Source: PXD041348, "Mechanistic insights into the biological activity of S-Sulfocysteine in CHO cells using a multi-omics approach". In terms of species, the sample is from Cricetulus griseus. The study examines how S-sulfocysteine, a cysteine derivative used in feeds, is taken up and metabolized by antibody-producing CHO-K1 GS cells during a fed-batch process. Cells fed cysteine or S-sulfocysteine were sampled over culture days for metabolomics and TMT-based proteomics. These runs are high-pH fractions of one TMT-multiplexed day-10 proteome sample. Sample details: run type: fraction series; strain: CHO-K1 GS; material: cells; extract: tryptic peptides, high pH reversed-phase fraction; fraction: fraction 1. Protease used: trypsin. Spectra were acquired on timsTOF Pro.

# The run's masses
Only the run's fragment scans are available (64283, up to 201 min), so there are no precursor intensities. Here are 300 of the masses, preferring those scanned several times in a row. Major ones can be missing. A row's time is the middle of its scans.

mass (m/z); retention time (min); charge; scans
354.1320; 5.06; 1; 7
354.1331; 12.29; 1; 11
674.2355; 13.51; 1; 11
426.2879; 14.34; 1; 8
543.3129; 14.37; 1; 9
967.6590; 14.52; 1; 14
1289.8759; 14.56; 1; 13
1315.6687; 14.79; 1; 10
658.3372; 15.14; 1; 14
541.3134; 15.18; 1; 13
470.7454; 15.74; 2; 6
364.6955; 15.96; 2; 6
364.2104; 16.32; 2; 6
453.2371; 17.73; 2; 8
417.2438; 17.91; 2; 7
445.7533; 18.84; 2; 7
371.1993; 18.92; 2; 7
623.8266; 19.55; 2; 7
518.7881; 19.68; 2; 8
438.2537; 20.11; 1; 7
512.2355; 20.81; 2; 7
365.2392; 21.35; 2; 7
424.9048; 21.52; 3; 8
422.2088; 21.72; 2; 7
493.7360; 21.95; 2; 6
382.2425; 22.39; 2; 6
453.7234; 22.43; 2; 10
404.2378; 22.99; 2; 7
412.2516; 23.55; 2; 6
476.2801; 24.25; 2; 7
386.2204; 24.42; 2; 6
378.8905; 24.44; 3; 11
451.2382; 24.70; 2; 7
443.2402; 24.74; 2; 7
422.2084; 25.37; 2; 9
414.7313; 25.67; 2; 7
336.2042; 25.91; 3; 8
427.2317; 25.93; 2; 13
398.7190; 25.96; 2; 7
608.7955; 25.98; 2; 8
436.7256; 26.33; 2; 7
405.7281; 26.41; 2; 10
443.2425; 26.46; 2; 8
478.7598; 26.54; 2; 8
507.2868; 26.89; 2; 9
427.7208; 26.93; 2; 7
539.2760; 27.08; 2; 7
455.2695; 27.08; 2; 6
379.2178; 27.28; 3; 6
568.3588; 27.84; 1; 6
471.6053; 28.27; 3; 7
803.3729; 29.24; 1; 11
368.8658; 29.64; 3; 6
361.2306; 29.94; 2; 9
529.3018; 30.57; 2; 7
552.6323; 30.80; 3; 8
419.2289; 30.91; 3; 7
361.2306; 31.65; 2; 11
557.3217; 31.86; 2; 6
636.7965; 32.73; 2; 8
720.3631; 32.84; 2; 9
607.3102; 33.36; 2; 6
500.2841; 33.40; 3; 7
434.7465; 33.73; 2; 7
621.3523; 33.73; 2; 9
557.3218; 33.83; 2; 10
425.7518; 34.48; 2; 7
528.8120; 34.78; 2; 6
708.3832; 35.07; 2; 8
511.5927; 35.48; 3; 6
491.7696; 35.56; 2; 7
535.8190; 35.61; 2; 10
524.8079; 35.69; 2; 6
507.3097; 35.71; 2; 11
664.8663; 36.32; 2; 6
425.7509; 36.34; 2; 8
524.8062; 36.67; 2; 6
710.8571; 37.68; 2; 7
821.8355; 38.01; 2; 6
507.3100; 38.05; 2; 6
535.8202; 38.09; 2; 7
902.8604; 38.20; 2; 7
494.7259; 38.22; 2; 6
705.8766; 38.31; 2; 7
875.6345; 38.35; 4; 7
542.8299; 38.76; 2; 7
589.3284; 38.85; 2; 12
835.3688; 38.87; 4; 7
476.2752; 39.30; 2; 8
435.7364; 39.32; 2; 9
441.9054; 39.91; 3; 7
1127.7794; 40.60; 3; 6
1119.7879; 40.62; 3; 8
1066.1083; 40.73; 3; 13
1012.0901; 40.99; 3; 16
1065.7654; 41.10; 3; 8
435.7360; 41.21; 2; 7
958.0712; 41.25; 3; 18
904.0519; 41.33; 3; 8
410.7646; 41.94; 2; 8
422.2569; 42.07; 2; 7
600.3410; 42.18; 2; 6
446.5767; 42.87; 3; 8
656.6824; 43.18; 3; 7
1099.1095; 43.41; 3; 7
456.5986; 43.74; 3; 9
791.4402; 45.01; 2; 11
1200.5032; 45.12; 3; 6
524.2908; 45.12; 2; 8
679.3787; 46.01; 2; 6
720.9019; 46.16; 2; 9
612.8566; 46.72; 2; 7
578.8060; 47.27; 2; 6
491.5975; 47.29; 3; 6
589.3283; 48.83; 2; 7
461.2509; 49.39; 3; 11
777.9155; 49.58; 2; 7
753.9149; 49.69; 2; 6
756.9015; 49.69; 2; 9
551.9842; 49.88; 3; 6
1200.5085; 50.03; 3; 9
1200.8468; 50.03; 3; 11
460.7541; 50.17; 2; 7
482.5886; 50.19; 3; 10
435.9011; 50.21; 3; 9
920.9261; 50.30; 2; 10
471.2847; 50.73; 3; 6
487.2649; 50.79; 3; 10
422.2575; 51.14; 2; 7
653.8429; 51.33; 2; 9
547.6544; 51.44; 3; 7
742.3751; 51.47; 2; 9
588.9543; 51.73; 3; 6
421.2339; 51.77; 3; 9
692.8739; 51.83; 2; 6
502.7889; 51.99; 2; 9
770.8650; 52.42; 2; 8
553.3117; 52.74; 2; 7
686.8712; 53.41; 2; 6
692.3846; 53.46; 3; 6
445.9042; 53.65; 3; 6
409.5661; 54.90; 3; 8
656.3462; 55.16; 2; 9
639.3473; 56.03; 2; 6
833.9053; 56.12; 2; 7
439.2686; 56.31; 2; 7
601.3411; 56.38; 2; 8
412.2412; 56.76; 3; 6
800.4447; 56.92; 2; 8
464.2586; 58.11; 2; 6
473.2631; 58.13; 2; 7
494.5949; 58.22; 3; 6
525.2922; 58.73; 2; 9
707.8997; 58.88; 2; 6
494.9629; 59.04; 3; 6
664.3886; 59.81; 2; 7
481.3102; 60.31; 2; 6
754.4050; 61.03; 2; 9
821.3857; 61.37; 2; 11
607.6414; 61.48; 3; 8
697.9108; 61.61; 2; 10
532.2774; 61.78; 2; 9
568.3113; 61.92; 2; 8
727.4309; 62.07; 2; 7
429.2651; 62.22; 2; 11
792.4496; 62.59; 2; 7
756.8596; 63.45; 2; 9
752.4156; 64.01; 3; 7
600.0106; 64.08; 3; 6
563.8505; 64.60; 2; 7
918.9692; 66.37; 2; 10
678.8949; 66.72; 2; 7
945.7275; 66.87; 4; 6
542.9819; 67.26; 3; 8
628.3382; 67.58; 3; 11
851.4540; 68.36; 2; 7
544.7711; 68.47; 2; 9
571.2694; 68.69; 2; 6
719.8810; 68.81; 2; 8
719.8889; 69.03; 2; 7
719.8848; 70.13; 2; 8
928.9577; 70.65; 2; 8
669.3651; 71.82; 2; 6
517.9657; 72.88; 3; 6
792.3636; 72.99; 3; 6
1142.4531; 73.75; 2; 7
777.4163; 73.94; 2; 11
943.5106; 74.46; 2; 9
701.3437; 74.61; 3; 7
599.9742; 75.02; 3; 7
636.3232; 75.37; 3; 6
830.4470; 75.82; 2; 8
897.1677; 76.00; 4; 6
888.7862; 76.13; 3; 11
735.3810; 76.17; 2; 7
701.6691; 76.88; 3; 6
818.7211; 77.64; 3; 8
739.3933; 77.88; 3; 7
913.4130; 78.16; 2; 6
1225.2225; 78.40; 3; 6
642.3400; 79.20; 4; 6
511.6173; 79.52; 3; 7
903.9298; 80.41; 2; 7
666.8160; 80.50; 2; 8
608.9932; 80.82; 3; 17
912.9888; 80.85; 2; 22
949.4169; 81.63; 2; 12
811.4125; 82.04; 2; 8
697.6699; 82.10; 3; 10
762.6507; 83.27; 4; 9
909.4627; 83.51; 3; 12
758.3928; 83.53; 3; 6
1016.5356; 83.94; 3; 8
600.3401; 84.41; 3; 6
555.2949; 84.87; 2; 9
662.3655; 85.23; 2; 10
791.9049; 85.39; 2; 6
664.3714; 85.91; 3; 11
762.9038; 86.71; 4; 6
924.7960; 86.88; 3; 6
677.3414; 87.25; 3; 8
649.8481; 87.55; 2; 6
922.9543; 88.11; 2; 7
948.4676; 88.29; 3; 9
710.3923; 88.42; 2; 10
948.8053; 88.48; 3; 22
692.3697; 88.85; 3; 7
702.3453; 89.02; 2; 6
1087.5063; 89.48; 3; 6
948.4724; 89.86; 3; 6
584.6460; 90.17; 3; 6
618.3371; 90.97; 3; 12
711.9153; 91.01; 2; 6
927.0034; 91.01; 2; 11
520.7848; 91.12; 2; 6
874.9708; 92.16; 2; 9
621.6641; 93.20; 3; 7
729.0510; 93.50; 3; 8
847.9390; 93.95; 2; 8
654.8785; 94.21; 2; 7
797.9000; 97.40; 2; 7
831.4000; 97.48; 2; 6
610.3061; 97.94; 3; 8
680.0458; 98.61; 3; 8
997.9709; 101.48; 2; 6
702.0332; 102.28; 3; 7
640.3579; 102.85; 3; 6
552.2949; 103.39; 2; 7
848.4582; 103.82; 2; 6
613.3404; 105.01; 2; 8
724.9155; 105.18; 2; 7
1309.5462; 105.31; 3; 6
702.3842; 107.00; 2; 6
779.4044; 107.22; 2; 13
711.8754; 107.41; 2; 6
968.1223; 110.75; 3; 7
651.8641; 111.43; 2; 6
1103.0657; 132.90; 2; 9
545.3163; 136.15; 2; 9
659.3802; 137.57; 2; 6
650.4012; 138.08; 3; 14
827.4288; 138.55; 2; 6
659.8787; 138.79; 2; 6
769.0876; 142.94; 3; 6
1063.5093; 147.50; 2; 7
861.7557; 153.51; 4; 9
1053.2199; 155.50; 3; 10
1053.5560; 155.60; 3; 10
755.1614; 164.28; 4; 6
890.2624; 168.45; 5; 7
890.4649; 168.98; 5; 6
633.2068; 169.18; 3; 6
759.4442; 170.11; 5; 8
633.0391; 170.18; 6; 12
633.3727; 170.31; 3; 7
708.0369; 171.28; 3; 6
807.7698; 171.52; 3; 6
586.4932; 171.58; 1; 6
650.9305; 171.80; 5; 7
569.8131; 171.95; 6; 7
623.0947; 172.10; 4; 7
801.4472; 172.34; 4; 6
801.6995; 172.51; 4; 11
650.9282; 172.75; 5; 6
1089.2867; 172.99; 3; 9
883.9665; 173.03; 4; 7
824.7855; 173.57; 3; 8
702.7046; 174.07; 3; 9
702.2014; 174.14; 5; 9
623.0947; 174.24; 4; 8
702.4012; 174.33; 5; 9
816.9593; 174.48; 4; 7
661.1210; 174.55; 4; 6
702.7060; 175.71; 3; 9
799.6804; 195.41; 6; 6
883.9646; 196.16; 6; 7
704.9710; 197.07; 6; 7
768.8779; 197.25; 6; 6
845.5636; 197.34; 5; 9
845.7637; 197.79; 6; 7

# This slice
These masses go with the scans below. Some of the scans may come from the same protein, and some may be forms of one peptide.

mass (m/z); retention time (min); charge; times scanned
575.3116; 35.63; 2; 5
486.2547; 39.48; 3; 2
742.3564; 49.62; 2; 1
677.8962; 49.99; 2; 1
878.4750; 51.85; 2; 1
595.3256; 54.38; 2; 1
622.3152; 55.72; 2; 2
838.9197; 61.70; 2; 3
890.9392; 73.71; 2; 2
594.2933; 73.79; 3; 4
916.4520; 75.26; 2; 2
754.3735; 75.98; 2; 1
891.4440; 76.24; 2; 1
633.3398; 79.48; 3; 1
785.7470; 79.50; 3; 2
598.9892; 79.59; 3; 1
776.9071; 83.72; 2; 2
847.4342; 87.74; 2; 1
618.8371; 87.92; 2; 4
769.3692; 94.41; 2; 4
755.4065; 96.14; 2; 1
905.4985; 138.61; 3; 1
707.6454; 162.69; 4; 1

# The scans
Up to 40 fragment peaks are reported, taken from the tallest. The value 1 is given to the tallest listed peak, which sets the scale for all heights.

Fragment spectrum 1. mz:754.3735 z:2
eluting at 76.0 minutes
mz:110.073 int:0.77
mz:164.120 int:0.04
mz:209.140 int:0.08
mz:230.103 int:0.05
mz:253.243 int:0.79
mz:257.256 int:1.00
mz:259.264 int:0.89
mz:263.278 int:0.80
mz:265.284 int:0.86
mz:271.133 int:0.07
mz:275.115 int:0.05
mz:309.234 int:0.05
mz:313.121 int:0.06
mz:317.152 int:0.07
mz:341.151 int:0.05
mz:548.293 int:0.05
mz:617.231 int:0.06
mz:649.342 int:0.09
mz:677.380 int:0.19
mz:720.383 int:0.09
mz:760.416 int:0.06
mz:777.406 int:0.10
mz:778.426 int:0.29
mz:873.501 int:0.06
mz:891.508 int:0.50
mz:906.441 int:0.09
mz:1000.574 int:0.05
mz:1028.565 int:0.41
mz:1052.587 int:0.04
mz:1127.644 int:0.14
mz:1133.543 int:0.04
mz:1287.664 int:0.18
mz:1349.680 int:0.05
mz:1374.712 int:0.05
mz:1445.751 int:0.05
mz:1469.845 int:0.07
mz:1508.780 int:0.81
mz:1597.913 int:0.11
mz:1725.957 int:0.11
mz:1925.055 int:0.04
Marked peaks: 617.231 [y5], 677.380 [b4], 778.426 [b5 +T], 891.508 [b6 +L], 1028.565 [b7 +H], 1127.644 [b8 +V], 1287.664 [b9 +C(+57.02)], 1374.712 [b10 +S], 760.416 [b5-H2O], 873.501 [b6-H2O], 1000.574 [a7], 110.073 [imm H]
First choice: (+304.21)-GTVDTLHVC(+57.02)SD [99%]
Protein: High mobility group nucleosome-binding domain-containing protein 3 (H671_4g11460, A0A061IC66)

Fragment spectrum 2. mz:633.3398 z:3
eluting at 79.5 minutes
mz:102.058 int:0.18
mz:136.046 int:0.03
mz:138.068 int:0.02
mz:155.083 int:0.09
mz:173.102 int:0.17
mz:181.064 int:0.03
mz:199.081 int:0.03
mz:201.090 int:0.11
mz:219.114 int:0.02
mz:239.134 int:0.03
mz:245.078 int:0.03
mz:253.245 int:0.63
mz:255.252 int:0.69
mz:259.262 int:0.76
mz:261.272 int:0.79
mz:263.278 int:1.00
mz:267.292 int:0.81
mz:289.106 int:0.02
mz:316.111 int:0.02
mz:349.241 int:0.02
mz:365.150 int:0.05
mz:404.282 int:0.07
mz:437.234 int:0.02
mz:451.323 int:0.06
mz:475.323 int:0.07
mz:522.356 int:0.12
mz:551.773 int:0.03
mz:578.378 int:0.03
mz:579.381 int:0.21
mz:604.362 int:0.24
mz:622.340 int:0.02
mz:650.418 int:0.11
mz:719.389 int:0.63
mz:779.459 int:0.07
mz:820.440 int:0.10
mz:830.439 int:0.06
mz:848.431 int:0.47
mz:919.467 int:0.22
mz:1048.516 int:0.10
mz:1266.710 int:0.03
Marked peaks: 451.323 [y1 +K(+304.21)], 522.356 [y2 +A], 579.381 [y3 +G], 650.418 [y4 +A], 779.459 [y5 +E], 404.282 [b1 +(+304.21)-V], 475.323 [b2 +A], 604.362 [b3 +E], 719.389 [b4 +D], 848.431 [b5 +E], 919.467 [b6 +A], 1048.516 [b7 +E], 820.440 [a5]
First choice: (+304.21)-VAEDEAEAEAGAK(+304.21) [99%]
Protein: Amino acid transporter heavy chain SLC3A2 (A0A8C2QQ95)

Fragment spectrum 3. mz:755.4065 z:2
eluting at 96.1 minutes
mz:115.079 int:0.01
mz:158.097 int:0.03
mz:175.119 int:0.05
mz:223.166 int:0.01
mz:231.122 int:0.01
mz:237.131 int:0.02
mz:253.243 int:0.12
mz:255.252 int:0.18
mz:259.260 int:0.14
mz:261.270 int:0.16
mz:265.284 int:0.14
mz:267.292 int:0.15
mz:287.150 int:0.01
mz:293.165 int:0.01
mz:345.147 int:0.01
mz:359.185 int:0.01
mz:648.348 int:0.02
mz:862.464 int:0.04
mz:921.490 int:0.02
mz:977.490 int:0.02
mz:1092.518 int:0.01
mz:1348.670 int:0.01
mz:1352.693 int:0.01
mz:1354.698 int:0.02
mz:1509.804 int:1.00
Marked peaks: 175.119 [y1 +R], 862.464 [y8], 977.490 [y9 +D], 1092.518 [y10 +D], 648.348 [b3 +(+304.21)-LDD], 921.490 [b6 +SSV], 1509.804 [prec]
First choice: (+304.21)-LDDSSVLEATR [90%]
Protein: A-kinase anchor protein 2 isoform X6 (Palm2akap2, A0A9J7FIZ3)

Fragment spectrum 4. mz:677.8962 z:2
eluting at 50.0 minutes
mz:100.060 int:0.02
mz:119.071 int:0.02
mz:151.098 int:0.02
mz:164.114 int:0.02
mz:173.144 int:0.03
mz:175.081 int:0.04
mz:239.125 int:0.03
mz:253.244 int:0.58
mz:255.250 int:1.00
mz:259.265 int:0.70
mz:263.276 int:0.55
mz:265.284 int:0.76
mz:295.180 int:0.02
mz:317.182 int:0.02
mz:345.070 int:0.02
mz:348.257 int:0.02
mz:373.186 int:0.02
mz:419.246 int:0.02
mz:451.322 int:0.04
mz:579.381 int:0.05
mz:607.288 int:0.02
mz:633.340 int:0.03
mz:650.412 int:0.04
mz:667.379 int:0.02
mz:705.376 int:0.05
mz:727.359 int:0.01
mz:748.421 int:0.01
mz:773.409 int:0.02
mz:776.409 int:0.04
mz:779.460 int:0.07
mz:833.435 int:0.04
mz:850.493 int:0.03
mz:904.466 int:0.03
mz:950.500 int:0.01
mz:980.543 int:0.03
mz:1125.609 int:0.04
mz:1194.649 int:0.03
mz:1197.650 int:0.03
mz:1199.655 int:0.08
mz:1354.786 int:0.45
Against scan 2, this peptide measures about 543.22 Da lighter. Recurring here: that scan's y1, y3, y4 and y5.
Marked peaks: 451.322 [y1 +K(+304.21)], 579.381 [y3 +GA], 650.412 [y4 +A], 779.460 [y5 +E], 850.493 [y6 +A], 705.376 [b4], 776.409 [b5 +A], 833.435 [b6 +G], 904.466 [b7 +A], 348.257 [a1], 748.421 [a5], 1354.786 [prec]
First choice: (+304.21)-AEAEAGAK(+304.21) [90%]
Protein: Amino acid transporter heavy chain SLC3A2 (A0A8C2QQ95)

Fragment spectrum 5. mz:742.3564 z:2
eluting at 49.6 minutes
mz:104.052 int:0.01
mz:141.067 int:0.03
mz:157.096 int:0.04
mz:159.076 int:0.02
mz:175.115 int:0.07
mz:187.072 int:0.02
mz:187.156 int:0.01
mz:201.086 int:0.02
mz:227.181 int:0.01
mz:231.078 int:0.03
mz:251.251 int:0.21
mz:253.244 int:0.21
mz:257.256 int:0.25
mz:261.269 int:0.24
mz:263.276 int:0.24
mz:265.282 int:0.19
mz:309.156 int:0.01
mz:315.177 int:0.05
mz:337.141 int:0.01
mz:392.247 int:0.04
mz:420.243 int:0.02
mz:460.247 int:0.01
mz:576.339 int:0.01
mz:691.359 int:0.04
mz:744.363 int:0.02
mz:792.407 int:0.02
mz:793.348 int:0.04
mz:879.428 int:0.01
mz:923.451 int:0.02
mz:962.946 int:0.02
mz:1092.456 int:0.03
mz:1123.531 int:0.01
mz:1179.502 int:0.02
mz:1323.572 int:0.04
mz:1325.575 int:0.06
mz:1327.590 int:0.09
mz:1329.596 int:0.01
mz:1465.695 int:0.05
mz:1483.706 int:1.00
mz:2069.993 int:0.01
Marked peaks: 793.348 [y7], 1092.456 [y10 +PSD], 392.247 [b1 +(+304.21)-S], 576.339 [b3 +PS], 691.359 [b4 +D], 792.407 [b5 +T], 923.451 [b6 +M], 1123.531 [b8 +AE], 1483.706 [prec], 104.052 [imm M]
First choice: (+304.21)-SPSDTMAEGER [90%]
Protein: A-kinase anchor protein 2 isoform X6 (Palm2akap2, A0A9J7FIZ3)

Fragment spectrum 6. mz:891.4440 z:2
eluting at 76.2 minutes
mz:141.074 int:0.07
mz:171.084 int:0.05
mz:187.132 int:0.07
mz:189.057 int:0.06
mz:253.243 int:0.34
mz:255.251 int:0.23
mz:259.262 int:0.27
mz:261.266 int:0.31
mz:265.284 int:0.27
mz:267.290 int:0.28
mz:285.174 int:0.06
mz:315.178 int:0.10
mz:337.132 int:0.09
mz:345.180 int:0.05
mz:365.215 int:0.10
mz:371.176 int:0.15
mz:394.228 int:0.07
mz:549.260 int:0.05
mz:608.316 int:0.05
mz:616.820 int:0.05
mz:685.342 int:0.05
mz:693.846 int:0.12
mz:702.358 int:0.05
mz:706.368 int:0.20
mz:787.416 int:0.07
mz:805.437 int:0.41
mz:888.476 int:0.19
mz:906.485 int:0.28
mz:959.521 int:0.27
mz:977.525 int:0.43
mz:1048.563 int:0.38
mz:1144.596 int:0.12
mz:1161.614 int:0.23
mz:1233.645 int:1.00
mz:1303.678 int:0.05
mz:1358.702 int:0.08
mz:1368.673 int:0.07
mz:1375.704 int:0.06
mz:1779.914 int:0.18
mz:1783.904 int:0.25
Marked peaks: 549.260 [y5], 706.368 [b4], 805.437 [b5 +V], 906.485 [b6 +T], 977.525 [b7 +A], 1048.563 [b8 +A], 1233.645 [b10 +NA], 787.416 [b5-H2O], 888.476 [b6-H2O], 959.521 [b7-H2O], 1144.596 [b9-H2O]
First choice: (+304.21)-ENGTVTAANASTLND [90%]
Protein: Acetyl-CoA acetyltransferase, mitochondrial (Acat1, G3I0C8)

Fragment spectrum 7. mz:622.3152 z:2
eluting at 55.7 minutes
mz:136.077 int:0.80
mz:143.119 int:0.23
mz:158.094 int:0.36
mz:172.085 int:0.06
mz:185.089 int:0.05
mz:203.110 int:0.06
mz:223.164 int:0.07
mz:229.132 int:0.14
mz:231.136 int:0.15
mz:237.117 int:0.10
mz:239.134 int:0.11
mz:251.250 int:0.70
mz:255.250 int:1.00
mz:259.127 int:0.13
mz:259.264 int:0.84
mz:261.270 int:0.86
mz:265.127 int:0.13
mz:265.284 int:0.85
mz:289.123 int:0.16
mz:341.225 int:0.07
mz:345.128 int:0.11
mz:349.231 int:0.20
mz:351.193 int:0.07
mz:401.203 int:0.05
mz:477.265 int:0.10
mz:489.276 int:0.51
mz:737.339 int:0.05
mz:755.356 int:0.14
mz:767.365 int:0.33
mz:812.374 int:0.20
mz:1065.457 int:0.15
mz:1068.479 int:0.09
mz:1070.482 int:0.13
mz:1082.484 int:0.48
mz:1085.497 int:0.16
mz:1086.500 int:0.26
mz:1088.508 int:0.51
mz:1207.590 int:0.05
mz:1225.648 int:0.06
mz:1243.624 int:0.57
Marked peaks: 489.276 [y5], 767.365 [y7 +YD], 477.265 [b2 +(+304.21)-GD], 755.356 [b4 +YD], 812.374 [b5 +G], 158.094 [y1-NH3], 737.339 [b4-H2O], 1243.624 [prec], 136.077 [imm Y]
First choice: (+304.21)-GDYDGIGSR [90%]
Protein: RNA helicase (Ddx3x, G3GSH5)

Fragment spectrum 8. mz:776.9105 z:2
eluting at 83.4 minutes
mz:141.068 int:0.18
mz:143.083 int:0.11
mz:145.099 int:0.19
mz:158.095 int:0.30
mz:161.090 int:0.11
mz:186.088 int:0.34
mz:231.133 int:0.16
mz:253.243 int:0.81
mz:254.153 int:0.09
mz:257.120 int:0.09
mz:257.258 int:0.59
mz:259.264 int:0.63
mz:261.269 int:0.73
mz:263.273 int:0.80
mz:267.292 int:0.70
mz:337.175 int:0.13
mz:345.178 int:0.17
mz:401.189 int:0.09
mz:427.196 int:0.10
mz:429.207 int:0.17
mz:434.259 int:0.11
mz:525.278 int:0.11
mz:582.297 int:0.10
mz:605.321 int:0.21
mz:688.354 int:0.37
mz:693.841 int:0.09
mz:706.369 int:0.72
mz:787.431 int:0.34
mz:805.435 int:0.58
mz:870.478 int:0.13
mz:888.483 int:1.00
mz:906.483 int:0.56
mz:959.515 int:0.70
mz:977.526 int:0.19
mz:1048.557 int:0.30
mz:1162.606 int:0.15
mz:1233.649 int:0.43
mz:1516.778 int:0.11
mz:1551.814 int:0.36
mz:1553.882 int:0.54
Compared with scan 6, the neutral mass is about 229.07 Da lighter. Shared peaks include that scan's b4, b5, b6, b7, b8 and b10.
Marked peaks: 434.259 [b1 +(+304.21)-E], 605.321 [b3 +NG], 706.369 [b4 +T], 805.435 [b5 +V], 906.483 [b6 +T], 977.526 [b7 +A], 1048.557 [b8 +A], 1162.606 [b9 +N], 1233.649 [b10 +A], 688.354 [b4-H2O], 787.431 [b5-H2O], 888.483 [b6-H2O], 959.515 [b7-H2O], 143.083 [internal AA], 186.088 [internal AN]
First choice: (+304.21)-ENGTVTAANASTL [99%]
Protein: Acetyl-CoA acetyltransferase, mitochondrial (Acat1, G3I0C8)

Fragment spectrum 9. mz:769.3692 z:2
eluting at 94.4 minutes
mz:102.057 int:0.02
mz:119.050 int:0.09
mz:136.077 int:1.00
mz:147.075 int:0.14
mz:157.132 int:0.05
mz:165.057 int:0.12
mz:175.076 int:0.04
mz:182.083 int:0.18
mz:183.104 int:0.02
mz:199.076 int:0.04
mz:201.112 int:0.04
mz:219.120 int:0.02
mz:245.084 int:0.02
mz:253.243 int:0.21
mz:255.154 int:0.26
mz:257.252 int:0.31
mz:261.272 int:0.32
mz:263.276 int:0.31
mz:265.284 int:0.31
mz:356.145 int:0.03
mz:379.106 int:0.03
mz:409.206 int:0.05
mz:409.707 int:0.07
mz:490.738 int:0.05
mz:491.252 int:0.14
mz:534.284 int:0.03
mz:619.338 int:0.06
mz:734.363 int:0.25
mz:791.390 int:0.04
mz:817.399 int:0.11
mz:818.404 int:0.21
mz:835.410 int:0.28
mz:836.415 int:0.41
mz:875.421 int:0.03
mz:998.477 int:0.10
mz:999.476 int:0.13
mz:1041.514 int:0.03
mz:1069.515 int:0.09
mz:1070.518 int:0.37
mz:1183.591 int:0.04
Marked peaks: 182.083 [y1 +Y], 356.145 [y3 +SS], 619.338 [b3 +(+304.21)-GEQ], 734.363 [b4 +D], 835.410 [b5 +T], 998.477 [b6 +Y], 1069.515 [b7 +A], 817.399 [b5-H2O], 1041.514 [a7], 136.077 [imm Y]
First choice: (+304.21)-GEQDTYAISSY [99%]
Protein: Acetyl-CoA acetyltransferase, mitochondrial (Acat1, G3I0C8)

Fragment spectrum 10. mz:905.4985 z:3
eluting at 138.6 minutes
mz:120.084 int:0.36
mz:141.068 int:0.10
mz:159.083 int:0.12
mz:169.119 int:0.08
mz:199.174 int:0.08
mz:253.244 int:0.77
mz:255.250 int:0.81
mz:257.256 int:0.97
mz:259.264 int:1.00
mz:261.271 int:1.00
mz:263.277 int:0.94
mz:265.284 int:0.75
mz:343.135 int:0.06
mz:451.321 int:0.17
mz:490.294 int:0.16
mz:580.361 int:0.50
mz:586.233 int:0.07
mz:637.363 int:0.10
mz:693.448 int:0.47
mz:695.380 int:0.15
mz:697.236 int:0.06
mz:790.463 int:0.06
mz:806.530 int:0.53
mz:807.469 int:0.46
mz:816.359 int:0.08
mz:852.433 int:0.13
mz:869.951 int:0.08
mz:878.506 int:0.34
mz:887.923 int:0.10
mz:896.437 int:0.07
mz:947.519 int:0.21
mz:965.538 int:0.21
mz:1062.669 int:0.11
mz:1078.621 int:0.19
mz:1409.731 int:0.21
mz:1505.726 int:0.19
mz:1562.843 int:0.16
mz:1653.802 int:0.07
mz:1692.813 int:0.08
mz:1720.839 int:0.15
Marked peaks: 451.321 [y1 +K(+304.21)], 580.361 [y2 +E], 693.448 [y3 +I], 806.530 [y4 +L], 490.294 [b2 +(+304.21)-GQ], 637.363 [b3 +F], 807.469 [b5 +GL], 878.506 [b6 +A], 965.538 [b7 +S], 1078.621 [b8 +I], 947.519 [b7-H2O], 1720.839 [b16-H2O]
First choice: (+304.21)-GQFGLASIC(+57.02)NGGGGASAVLIEK(+304.21) [99%]
Protein: Acetyl-CoA acetyltransferase, mitochondrial (Acat1, G3I0C8)

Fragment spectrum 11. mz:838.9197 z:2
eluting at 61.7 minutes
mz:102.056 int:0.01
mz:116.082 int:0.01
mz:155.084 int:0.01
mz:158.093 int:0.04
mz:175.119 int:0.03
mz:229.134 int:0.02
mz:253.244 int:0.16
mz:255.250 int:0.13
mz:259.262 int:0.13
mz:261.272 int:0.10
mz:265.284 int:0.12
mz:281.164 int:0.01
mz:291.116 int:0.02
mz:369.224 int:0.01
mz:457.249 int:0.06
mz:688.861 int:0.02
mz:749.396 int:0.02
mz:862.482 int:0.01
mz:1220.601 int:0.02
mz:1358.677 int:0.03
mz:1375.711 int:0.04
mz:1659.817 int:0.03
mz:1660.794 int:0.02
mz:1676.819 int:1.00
Marked peaks: 175.119 [y1 +R], 457.249 [y4 +PNA], 749.396 [b4], 862.482 [b5 +I], 1220.601 [b8 +NED], 158.093 [y1-NH3], 229.134 [y2-NH3], 102.056 [imm E]
First choice: (+304.21)-C(+57.02)NAVINEDPNAR [90%]
Protein: a variant or close relative of plus-end-directed kinesin ATPase (LOC100770947, A0A8C2MVX9)

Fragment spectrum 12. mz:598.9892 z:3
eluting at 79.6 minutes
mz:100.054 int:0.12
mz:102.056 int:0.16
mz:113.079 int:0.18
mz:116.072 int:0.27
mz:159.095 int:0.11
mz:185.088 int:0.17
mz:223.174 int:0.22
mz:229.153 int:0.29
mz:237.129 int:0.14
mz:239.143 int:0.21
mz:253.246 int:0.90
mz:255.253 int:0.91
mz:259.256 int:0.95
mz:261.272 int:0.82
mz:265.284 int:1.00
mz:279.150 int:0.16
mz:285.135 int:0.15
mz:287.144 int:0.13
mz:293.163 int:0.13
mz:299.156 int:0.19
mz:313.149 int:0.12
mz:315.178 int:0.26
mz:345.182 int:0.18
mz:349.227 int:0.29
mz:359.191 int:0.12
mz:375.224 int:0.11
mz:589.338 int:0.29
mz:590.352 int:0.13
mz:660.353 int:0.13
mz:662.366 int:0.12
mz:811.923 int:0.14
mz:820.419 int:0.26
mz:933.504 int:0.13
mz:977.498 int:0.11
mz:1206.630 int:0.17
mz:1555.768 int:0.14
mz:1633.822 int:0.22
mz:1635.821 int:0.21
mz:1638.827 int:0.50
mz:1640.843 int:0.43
Relative to scan 3, the neutral mass is about 285.15 Da heavier. Recurring here: that scan's y9. Shifted by that mass: scan 3's b3 to 933.504 (b5 here), b6 to 1206.630 (b8 here).
Marked peaks: 589.338 [y5], 977.498 [y9], 590.352 [b2 +(+304.21)-ER], 933.504 [b5 +LDD], 1206.630 [b8 +SSV], 660.353 [b9^2 +L], 102.056 [imm E]
First choice: (+304.21)-ERLDDSSVLEATR [90%]
Protein: A-kinase anchor protein 2 isoform X6 (Palm2akap2, A0A9J7FIZ3)

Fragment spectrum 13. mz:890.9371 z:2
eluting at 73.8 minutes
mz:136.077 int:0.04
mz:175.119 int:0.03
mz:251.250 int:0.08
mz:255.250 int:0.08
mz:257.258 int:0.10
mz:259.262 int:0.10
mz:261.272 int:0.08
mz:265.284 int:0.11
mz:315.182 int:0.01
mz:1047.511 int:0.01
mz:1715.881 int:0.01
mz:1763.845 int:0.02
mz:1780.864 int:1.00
Marked peaks: 175.119 [y1 +R], 1047.511 [y9], 1780.864 [prec], 136.077 [imm Y]
First choice: (+304.21)-GEQDTYAISSYSR [60%]
Protein: Acetyl-CoA acetyltransferase, mitochondrial (Acat1, G3I0C8), if the peptide is right

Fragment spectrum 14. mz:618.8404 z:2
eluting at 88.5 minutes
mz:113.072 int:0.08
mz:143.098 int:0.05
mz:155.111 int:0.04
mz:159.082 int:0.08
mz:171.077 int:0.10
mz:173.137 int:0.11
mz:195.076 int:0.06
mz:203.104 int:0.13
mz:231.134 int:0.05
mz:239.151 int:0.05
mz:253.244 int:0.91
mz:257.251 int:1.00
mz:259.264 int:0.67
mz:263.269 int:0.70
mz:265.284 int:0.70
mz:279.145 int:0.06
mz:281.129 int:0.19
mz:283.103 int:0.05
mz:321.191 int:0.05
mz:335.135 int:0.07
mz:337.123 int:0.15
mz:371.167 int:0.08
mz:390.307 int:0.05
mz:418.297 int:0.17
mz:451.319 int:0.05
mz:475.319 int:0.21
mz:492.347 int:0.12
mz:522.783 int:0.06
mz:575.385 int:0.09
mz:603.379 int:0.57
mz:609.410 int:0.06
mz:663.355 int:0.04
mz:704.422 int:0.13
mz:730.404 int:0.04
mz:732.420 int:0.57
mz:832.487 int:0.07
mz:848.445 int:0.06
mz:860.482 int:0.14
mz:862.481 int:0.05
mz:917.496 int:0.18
Marked peaks: 418.297 [b1 +(+304.21)-L], 475.319 [b2 +G], 603.379 [b3 +Q], 732.420 [b4 +E], 860.482 [b5 +Q], 917.496 [b6 +G], 390.307 [a1], 575.385 [a3], 704.422 [a4], 832.487 [a5]
First choice: (+304.21)-LGQEQGTSL [98%]
Protein: Amino acid transporter heavy chain SLC3A2 (A0A8C2QQ95)

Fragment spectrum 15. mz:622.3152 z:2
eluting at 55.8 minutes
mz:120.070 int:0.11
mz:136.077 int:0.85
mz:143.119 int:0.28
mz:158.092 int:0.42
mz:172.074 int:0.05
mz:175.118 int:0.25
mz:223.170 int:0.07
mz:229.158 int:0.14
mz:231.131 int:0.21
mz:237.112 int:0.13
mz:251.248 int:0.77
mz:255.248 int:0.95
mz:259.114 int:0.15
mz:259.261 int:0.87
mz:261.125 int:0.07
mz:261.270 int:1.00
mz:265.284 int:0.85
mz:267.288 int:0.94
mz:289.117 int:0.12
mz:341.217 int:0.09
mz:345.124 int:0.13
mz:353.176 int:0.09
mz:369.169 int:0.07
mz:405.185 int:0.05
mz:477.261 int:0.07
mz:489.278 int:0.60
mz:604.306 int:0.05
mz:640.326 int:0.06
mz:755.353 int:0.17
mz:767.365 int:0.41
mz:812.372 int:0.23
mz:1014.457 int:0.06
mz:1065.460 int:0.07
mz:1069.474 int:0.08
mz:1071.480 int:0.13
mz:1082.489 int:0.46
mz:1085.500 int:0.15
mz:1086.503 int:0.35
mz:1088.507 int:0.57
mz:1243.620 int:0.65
The same precursor as scan 7 and at about the same time. Shared peaks include that scan's b2, b4, b5, y5 and y7.
Marked peaks: 175.118 [y1 +R], 489.278 [y5], 604.306 [y6 +D], 767.365 [y7 +Y], 477.261 [b2 +(+304.21)-GD], 640.326 [b3 +Y], 755.353 [b4 +D], 812.372 [b5 +G], 158.092 [y1-NH3], 1243.620 [prec], 136.077 [imm Y]
First choice: (+304.21)-GDYDGIGSR [99%]
Protein: RNA helicase (Ddx3x, G3GSH5)

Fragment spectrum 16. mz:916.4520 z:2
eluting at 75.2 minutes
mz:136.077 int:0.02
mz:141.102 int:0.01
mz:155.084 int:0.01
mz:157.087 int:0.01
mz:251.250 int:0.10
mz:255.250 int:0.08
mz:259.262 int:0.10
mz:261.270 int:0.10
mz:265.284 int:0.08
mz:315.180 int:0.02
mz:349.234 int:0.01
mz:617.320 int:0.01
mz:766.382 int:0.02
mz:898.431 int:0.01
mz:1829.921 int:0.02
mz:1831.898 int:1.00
Marked peaks: 898.431 [y8], 1831.898 [prec], 136.077 [imm Y]
First choice: (+304.21)-VVSNDDGSISYESR [60%]
Protein: Protein strawberry notch homolog 1 (Sbno1, A0A8C2MLK1), if the peptide is right

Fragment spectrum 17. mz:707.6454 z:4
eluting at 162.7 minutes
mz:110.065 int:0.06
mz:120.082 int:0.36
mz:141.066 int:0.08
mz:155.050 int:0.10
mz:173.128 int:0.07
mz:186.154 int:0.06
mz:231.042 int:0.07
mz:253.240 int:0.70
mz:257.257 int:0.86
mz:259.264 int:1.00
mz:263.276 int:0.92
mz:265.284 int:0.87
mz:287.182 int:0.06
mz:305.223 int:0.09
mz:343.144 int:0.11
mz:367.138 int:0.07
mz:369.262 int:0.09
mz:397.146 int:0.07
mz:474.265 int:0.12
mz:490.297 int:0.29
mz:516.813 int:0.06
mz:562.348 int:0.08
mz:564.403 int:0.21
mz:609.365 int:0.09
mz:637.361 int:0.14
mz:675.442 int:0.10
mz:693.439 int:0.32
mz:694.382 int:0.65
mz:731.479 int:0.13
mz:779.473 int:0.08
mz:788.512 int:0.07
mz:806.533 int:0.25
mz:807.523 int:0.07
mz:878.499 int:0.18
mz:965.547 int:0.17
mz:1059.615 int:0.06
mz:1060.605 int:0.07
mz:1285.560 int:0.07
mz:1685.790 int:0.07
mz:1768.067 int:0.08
Relative to scan 10, the neutral mass is about 113.08 Da heavier. The peaks in common include scan 10's b2, b3, b6 and b7. Moved by the same mass: scan 10's y1 to 564.403 (y2 here), y2 to 693.439 (y3 here), y3 to 806.533 (y4 here).
Marked peaks: 564.403 [y2 +K(+304.21)L], 693.439 [y3 +E], 806.533 [y4 +I], 490.297 [b2 +(+304.21)-GQ], 637.361 [b3 +F], 694.382 [b4 +G], 878.499 [b6 +LA], 965.547 [b7 +S], 675.442 [y3-H2O], 788.512 [y4-H2O], 1060.605 [b8-H2O], 609.365 [a3], 120.082 [imm F]
First choice: (+304.21)-GQFGLASIC(+57.02)NGGGGASAVLIEK(+304.21)L [90%]
Protein: Acetyl-CoA acetyltransferase, mitochondrial (Acat1, G3I0C8)

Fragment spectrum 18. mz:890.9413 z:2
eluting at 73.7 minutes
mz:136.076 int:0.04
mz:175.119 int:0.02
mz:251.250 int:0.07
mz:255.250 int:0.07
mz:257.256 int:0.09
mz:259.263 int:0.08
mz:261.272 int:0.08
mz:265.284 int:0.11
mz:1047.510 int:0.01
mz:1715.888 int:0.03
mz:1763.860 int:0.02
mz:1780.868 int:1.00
Marked peaks: 175.119 [y1 +R], 1047.510 [y9], 1780.868 [prec], 136.076 [imm Y]
First choice: (+304.21)-GEQDTYAISSYSR [60%]
Protein: Acetyl-CoA acetyltransferase, mitochondrial (Acat1, G3I0C8), if the peptide is right

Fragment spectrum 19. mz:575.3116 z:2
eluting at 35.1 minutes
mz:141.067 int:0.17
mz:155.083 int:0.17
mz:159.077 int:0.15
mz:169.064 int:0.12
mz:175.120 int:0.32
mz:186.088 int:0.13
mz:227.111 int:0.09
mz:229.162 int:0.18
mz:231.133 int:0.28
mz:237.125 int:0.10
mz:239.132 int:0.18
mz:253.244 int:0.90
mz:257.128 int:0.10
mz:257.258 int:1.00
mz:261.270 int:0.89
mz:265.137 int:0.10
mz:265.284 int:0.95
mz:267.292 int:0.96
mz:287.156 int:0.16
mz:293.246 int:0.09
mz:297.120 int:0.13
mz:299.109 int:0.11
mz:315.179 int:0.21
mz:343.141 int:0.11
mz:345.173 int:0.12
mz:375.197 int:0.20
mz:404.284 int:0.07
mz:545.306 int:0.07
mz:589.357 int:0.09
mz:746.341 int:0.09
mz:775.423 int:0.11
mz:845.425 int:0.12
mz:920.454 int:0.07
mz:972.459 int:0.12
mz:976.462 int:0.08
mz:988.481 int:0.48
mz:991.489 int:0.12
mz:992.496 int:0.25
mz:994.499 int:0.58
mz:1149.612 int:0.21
Marked peaks: 175.120 [y1 +R], 375.197 [y3 +AE], 746.341 [y7], 404.284 [b1 +(+304.21)-V], 589.357 [b3 +GQ], 775.423 [b5 +AD], 1149.612 [prec]
First choice: (+304.21)-VGQADAER [90%]
Protein: plus-end-directed kinesin ATPase (LOC100770947, A0A8C2MVX9)

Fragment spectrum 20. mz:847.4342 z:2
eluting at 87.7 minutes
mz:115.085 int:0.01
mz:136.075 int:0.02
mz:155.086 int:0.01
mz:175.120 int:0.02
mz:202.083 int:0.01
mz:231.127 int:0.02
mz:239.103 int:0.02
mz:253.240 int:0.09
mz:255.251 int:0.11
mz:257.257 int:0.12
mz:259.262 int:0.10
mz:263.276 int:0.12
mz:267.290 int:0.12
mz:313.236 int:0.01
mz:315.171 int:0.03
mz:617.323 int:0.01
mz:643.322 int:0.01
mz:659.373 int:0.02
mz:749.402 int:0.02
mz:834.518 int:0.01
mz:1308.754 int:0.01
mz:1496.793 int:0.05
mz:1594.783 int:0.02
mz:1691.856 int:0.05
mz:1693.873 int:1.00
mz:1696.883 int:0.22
Marked peaks: 175.120 [y1 +R], 617.323 [y5], 1693.873 [prec]
First choice: (+304.21)-IMSTPGGEEAIER [60%]
Protein: plus-end-directed kinesin ATPase (LOC100770947, A0A8C2MVX9), if the peptide is right

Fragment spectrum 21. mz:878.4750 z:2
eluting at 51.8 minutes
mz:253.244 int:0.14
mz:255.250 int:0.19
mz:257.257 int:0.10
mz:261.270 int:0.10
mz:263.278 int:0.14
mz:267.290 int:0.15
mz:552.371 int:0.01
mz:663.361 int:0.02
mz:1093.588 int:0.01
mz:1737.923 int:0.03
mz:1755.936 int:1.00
Marked peaks: 552.371 [y2 +TK(+304.21)], 1093.588 [y8], 663.361 [b4], 1755.936 [prec]
First choice: (+304.21)-EGTAPSANGDTK(+304.21) [60%]
Protein: High mobility group nucleosome-binding domain-containing protein 3 (H671_4g11460, A0A061IC66), if the peptide is right

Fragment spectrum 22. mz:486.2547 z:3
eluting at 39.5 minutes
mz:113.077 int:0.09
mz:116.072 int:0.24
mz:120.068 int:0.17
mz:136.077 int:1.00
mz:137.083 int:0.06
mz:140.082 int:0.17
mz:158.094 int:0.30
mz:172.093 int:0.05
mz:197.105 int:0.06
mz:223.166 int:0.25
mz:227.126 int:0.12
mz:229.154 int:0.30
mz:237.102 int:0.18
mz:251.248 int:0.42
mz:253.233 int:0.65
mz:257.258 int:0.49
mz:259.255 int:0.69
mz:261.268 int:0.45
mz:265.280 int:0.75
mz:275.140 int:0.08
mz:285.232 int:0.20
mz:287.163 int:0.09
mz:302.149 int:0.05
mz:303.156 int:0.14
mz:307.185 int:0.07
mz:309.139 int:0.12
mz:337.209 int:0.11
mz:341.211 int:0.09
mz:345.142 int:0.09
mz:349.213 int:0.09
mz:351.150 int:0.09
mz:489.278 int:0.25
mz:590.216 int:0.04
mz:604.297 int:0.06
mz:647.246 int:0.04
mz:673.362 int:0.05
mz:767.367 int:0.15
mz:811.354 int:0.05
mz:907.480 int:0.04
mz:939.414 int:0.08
Relative to scan 15, the neutral mass is about 213.13 Da heavier. Shared peaks include that scan's y5, y6 and y7.
Marked peaks: 489.278 [y5], 604.297 [y6 +D], 767.367 [y7 +Y], 939.414 [y9 +GD], 158.094 [y1-NH3], 302.149 [y3-NH3], 673.362 [b4-NH3], 136.077 [imm Y]
First choice: (+304.21)-GRGDYDGIGSR [90%]
Protein: RNA helicase (Ddx3x, G3GSH5)

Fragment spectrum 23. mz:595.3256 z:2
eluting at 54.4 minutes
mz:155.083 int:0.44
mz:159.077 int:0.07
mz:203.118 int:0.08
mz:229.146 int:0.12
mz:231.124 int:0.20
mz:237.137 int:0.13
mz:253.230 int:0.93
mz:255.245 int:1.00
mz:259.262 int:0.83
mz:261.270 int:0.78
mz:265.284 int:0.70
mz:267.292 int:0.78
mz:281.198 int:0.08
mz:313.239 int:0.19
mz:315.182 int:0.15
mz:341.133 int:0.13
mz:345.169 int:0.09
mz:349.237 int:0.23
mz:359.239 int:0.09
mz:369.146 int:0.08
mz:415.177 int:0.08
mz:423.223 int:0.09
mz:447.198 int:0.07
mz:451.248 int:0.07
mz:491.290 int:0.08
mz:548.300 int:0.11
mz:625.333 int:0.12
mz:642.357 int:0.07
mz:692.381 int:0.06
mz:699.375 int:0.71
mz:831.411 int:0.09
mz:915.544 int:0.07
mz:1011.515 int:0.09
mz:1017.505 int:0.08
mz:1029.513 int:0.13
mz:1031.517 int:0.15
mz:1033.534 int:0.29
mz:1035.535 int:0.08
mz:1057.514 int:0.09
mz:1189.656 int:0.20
Marked peaks: 359.239 [y3 +ALR], 642.357 [y6 +PGE], 699.375 [y7 +G], 548.300 [b3 +(+304.21)-ADG], 831.411 [b6 +PGE], 625.333 [y6-NH3]
First choice: (+304.21)-ADGPGEALR [45%]
Protein: RNA helicase (Ddx3x, G3GSH5), if the peptide is right

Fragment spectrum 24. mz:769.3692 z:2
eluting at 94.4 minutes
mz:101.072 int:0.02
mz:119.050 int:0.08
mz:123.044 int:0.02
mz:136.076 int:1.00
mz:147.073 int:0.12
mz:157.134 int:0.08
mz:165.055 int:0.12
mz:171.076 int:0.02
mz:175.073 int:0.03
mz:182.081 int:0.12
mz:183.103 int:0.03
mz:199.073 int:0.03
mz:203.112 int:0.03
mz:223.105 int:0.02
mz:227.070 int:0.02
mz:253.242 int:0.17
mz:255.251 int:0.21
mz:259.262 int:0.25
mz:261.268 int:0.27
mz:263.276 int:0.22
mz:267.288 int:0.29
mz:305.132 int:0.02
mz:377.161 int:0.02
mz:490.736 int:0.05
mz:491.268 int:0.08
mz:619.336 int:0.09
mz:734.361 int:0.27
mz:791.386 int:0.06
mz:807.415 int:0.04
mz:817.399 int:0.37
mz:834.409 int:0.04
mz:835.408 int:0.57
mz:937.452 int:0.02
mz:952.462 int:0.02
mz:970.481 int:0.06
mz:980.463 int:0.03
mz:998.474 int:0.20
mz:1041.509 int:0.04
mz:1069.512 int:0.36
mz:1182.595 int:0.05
Same precursor as scan 9 and at about the same time. Shared peaks include scan 9's b3, b4, b5, b6, b7 and y1.
Marked peaks: 182.081 [y1 +Y], 619.336 [b3 +(+304.21)-GEQ], 734.361 [b4 +D], 835.408 [b5 +T], 998.474 [b6 +Y], 1069.512 [b7 +A], 1182.595 [b8 +I], 817.399 [b5-H2O], 980.463 [b6-H2O], 807.415 [a5], 970.481 [a6], 1041.509 [a7], 175.073 [internal SS], 101.072 [imm Q], 136.076 [imm Y]
First choice: (+304.21)-GEQDTYAISSY [99%]
Protein: Acetyl-CoA acetyltransferase, mitochondrial (Acat1, G3I0C8)

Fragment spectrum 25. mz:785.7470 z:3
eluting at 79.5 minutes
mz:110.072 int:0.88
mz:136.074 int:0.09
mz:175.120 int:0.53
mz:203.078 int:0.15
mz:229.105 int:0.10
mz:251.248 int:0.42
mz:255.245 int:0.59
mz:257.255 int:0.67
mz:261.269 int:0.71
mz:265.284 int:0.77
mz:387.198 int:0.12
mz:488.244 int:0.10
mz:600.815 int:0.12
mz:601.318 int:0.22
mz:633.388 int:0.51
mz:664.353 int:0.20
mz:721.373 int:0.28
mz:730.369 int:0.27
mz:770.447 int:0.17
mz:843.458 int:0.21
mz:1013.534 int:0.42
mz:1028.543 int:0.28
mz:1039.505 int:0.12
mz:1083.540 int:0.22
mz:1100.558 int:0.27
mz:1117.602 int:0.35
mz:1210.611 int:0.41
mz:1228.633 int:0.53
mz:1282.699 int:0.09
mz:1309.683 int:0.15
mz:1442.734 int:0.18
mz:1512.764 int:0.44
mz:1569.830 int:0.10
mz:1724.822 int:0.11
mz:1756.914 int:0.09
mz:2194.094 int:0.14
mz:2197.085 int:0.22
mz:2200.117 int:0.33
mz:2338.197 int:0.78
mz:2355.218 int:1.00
Marked peaks: 175.120 [y1 +R], 387.198 [y3 +PD], 488.244 [y4 +T], 730.369 [y6 +EI], 843.458 [y7 +L], 1028.543 [y9 +NA], 633.388 [b3 +(+304.21)-TVQ], 770.447 [b4 +H], 1013.534 [b6 +QD], 1100.558 [b7 +S], 1228.633 [b8 +Q], 664.353 [b9^2 +V], 721.373 [b10^2 +N], 1512.764 [b11 +A], 1083.540 [b7-NH3], 1210.611 [b8-H2O], 1309.683 [b9-H2O], 2355.218 [prec], 110.072 [imm H]
First choice: (+304.21)-TVQHQDSQVNALEITPDR [99%]
Protein: Target of rapamycin complex subunit LST8 (Mlst8, G3HBR5)

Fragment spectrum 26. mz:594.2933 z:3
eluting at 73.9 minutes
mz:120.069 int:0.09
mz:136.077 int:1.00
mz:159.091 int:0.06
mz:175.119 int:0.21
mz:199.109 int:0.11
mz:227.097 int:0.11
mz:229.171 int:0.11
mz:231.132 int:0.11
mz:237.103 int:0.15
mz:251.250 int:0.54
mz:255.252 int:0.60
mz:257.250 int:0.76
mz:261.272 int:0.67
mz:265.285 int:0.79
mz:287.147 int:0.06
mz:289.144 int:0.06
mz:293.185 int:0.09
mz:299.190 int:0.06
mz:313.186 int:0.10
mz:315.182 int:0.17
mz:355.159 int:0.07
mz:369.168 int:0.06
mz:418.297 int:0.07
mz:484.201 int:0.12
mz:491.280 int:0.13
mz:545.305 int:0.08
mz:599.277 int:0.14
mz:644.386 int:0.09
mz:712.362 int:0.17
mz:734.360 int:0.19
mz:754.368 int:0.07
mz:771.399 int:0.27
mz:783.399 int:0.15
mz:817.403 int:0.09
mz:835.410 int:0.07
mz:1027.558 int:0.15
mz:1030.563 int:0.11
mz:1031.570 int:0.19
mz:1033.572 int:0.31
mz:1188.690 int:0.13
Compared with scan 9, the neutral mass is about 243.13 Da heavier. The peaks in common include that scan's b4 and b5. Moved by the same mass: scan 9's y3 to 599.277 (y5 here).
Marked peaks: 175.119 [y1 +R], 599.277 [y5], 712.362 [y6 +I], 783.399 [y7 +A], 491.280 [b2 +(+304.21)-GE], 734.360 [b4 +QD], 835.410 [b5 +T], 817.403 [b5-H2O], 136.077 [imm Y]
First choice: (+304.21)-GEQDTYAISSYSR [99%]
Protein: Acetyl-CoA acetyltransferase, mitochondrial (Acat1, G3I0C8)

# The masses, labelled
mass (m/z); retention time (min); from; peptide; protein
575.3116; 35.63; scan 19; (+304.21)-VGQADAER; plus-end-directed kinesin ATPase (A0A8C2MVX9)
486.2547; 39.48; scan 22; (+304.21)-GRGDYDGIGSR; Ddx3x
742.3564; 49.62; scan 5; (+304.21)-SPSDTMAEGER; Palm2akap2
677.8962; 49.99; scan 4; (+304.21)-AEAEAGAK(+304.21); Amino acid transporter heavy chain SLC3A2 (A0A8C2QQ95)
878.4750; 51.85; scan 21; (+304.21)-EGTAPSANGDTK(+304.21) (uncertain); High mobility group nucleosome-binding domain-containing protein 3 (A0A061IC66), if the peptide is right
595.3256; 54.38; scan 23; (+304.21)-ADGPGEALR (only a guess); Ddx3x, if the peptide is right
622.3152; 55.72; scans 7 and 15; (+304.21)-GDYDGIGSR; Ddx3x
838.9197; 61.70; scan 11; (+304.21)-C(+57.02)NAVINEDPNAR; a variant or close relative of plus-end-directed kinesin ATPase (A0A8C2MVX9)
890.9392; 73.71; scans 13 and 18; (+304.21)-GEQDTYAISSYSR (uncertain); Acat1, if the peptide is right
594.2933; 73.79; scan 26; (+304.21)-GEQDTYAISSYSR; Acat1
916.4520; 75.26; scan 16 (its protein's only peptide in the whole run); (+304.21)-VVSNDDGSISYESR (uncertain); Sbno1, if the peptide is right (rests on one peptide)
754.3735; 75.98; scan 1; (+304.21)-GTVDTLHVC(+57.02)SD; High mobility group nucleosome-binding domain-containing protein 3 (A0A061IC66)
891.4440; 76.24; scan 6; (+304.21)-ENGTVTAANASTLND; Acat1
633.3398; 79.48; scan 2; (+304.21)-VAEDEAEAEAGAK(+304.21); Amino acid transporter heavy chain SLC3A2 (A0A8C2QQ95)
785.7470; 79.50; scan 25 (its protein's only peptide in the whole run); (+304.21)-TVQHQDSQVNALEITPDR; Mlst8 (rests on one peptide)
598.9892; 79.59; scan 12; (+304.21)-ERLDDSSVLEATR; Palm2akap2
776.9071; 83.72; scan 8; (+304.21)-ENGTVTAANASTL; Acat1
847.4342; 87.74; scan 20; (+304.21)-IMSTPGGEEAIER (uncertain); plus-end-directed kinesin ATPase (A0A8C2MVX9), if the peptide is right
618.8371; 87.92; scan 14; (+304.21)-LGQEQGTSL; Amino acid transporter heavy chain SLC3A2 (A0A8C2QQ95)
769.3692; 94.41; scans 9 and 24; (+304.21)-GEQDTYAISSY; Acat1
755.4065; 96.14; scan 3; (+304.21)-LDDSSVLEATR; Palm2akap2
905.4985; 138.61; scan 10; (+304.21)-GQFGLASIC(+57.02)NGGGGASAVLIEK(+304.21); Acat1
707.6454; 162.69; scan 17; (+304.21)-GQFGLASIC(+57.02)NGGGGASAVLIEK(+304.21)L; Acat1

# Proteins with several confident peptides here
- Scans 2, 4 and 14: 3 peptides of Amino acid transporter heavy chain SLC3A2 (A0A8C2QQ95). These scans cover residues 82-94 and 543-551 of its 572 residues.
- Scans 3, 5 and 12: 3 peptides of A-kinase anchor protein 2 isoform X6 (Palm2akap2, A0A9J7FIZ3). These scans cover residues 550-560 and 1261-1273 of its 1299 residues.
- Scans 6, 8, 9, 10, 17, 24 and 26: 6 peptides of Acetyl-CoA acetyltransferase, mitochondrial (Acat1, G3I0C8). These scans cover residues 206-218, 271-285 and 402-424 of its 424 residues. Scans 13 and 18 may belong here too.
- Scans 7, 15 and 22: 2 peptides of RNA helicase (Ddx3x, G3GSH5). These scans cover residues 100-110 of its 662 residues. Scan 23 may belong here too.
- Scans 11 and 19: 2 peptides of plus-end-directed kinesin ATPase (LOC100770947, A0A8C2MVX9) or of its close relatives. Scan 20 may belong here too.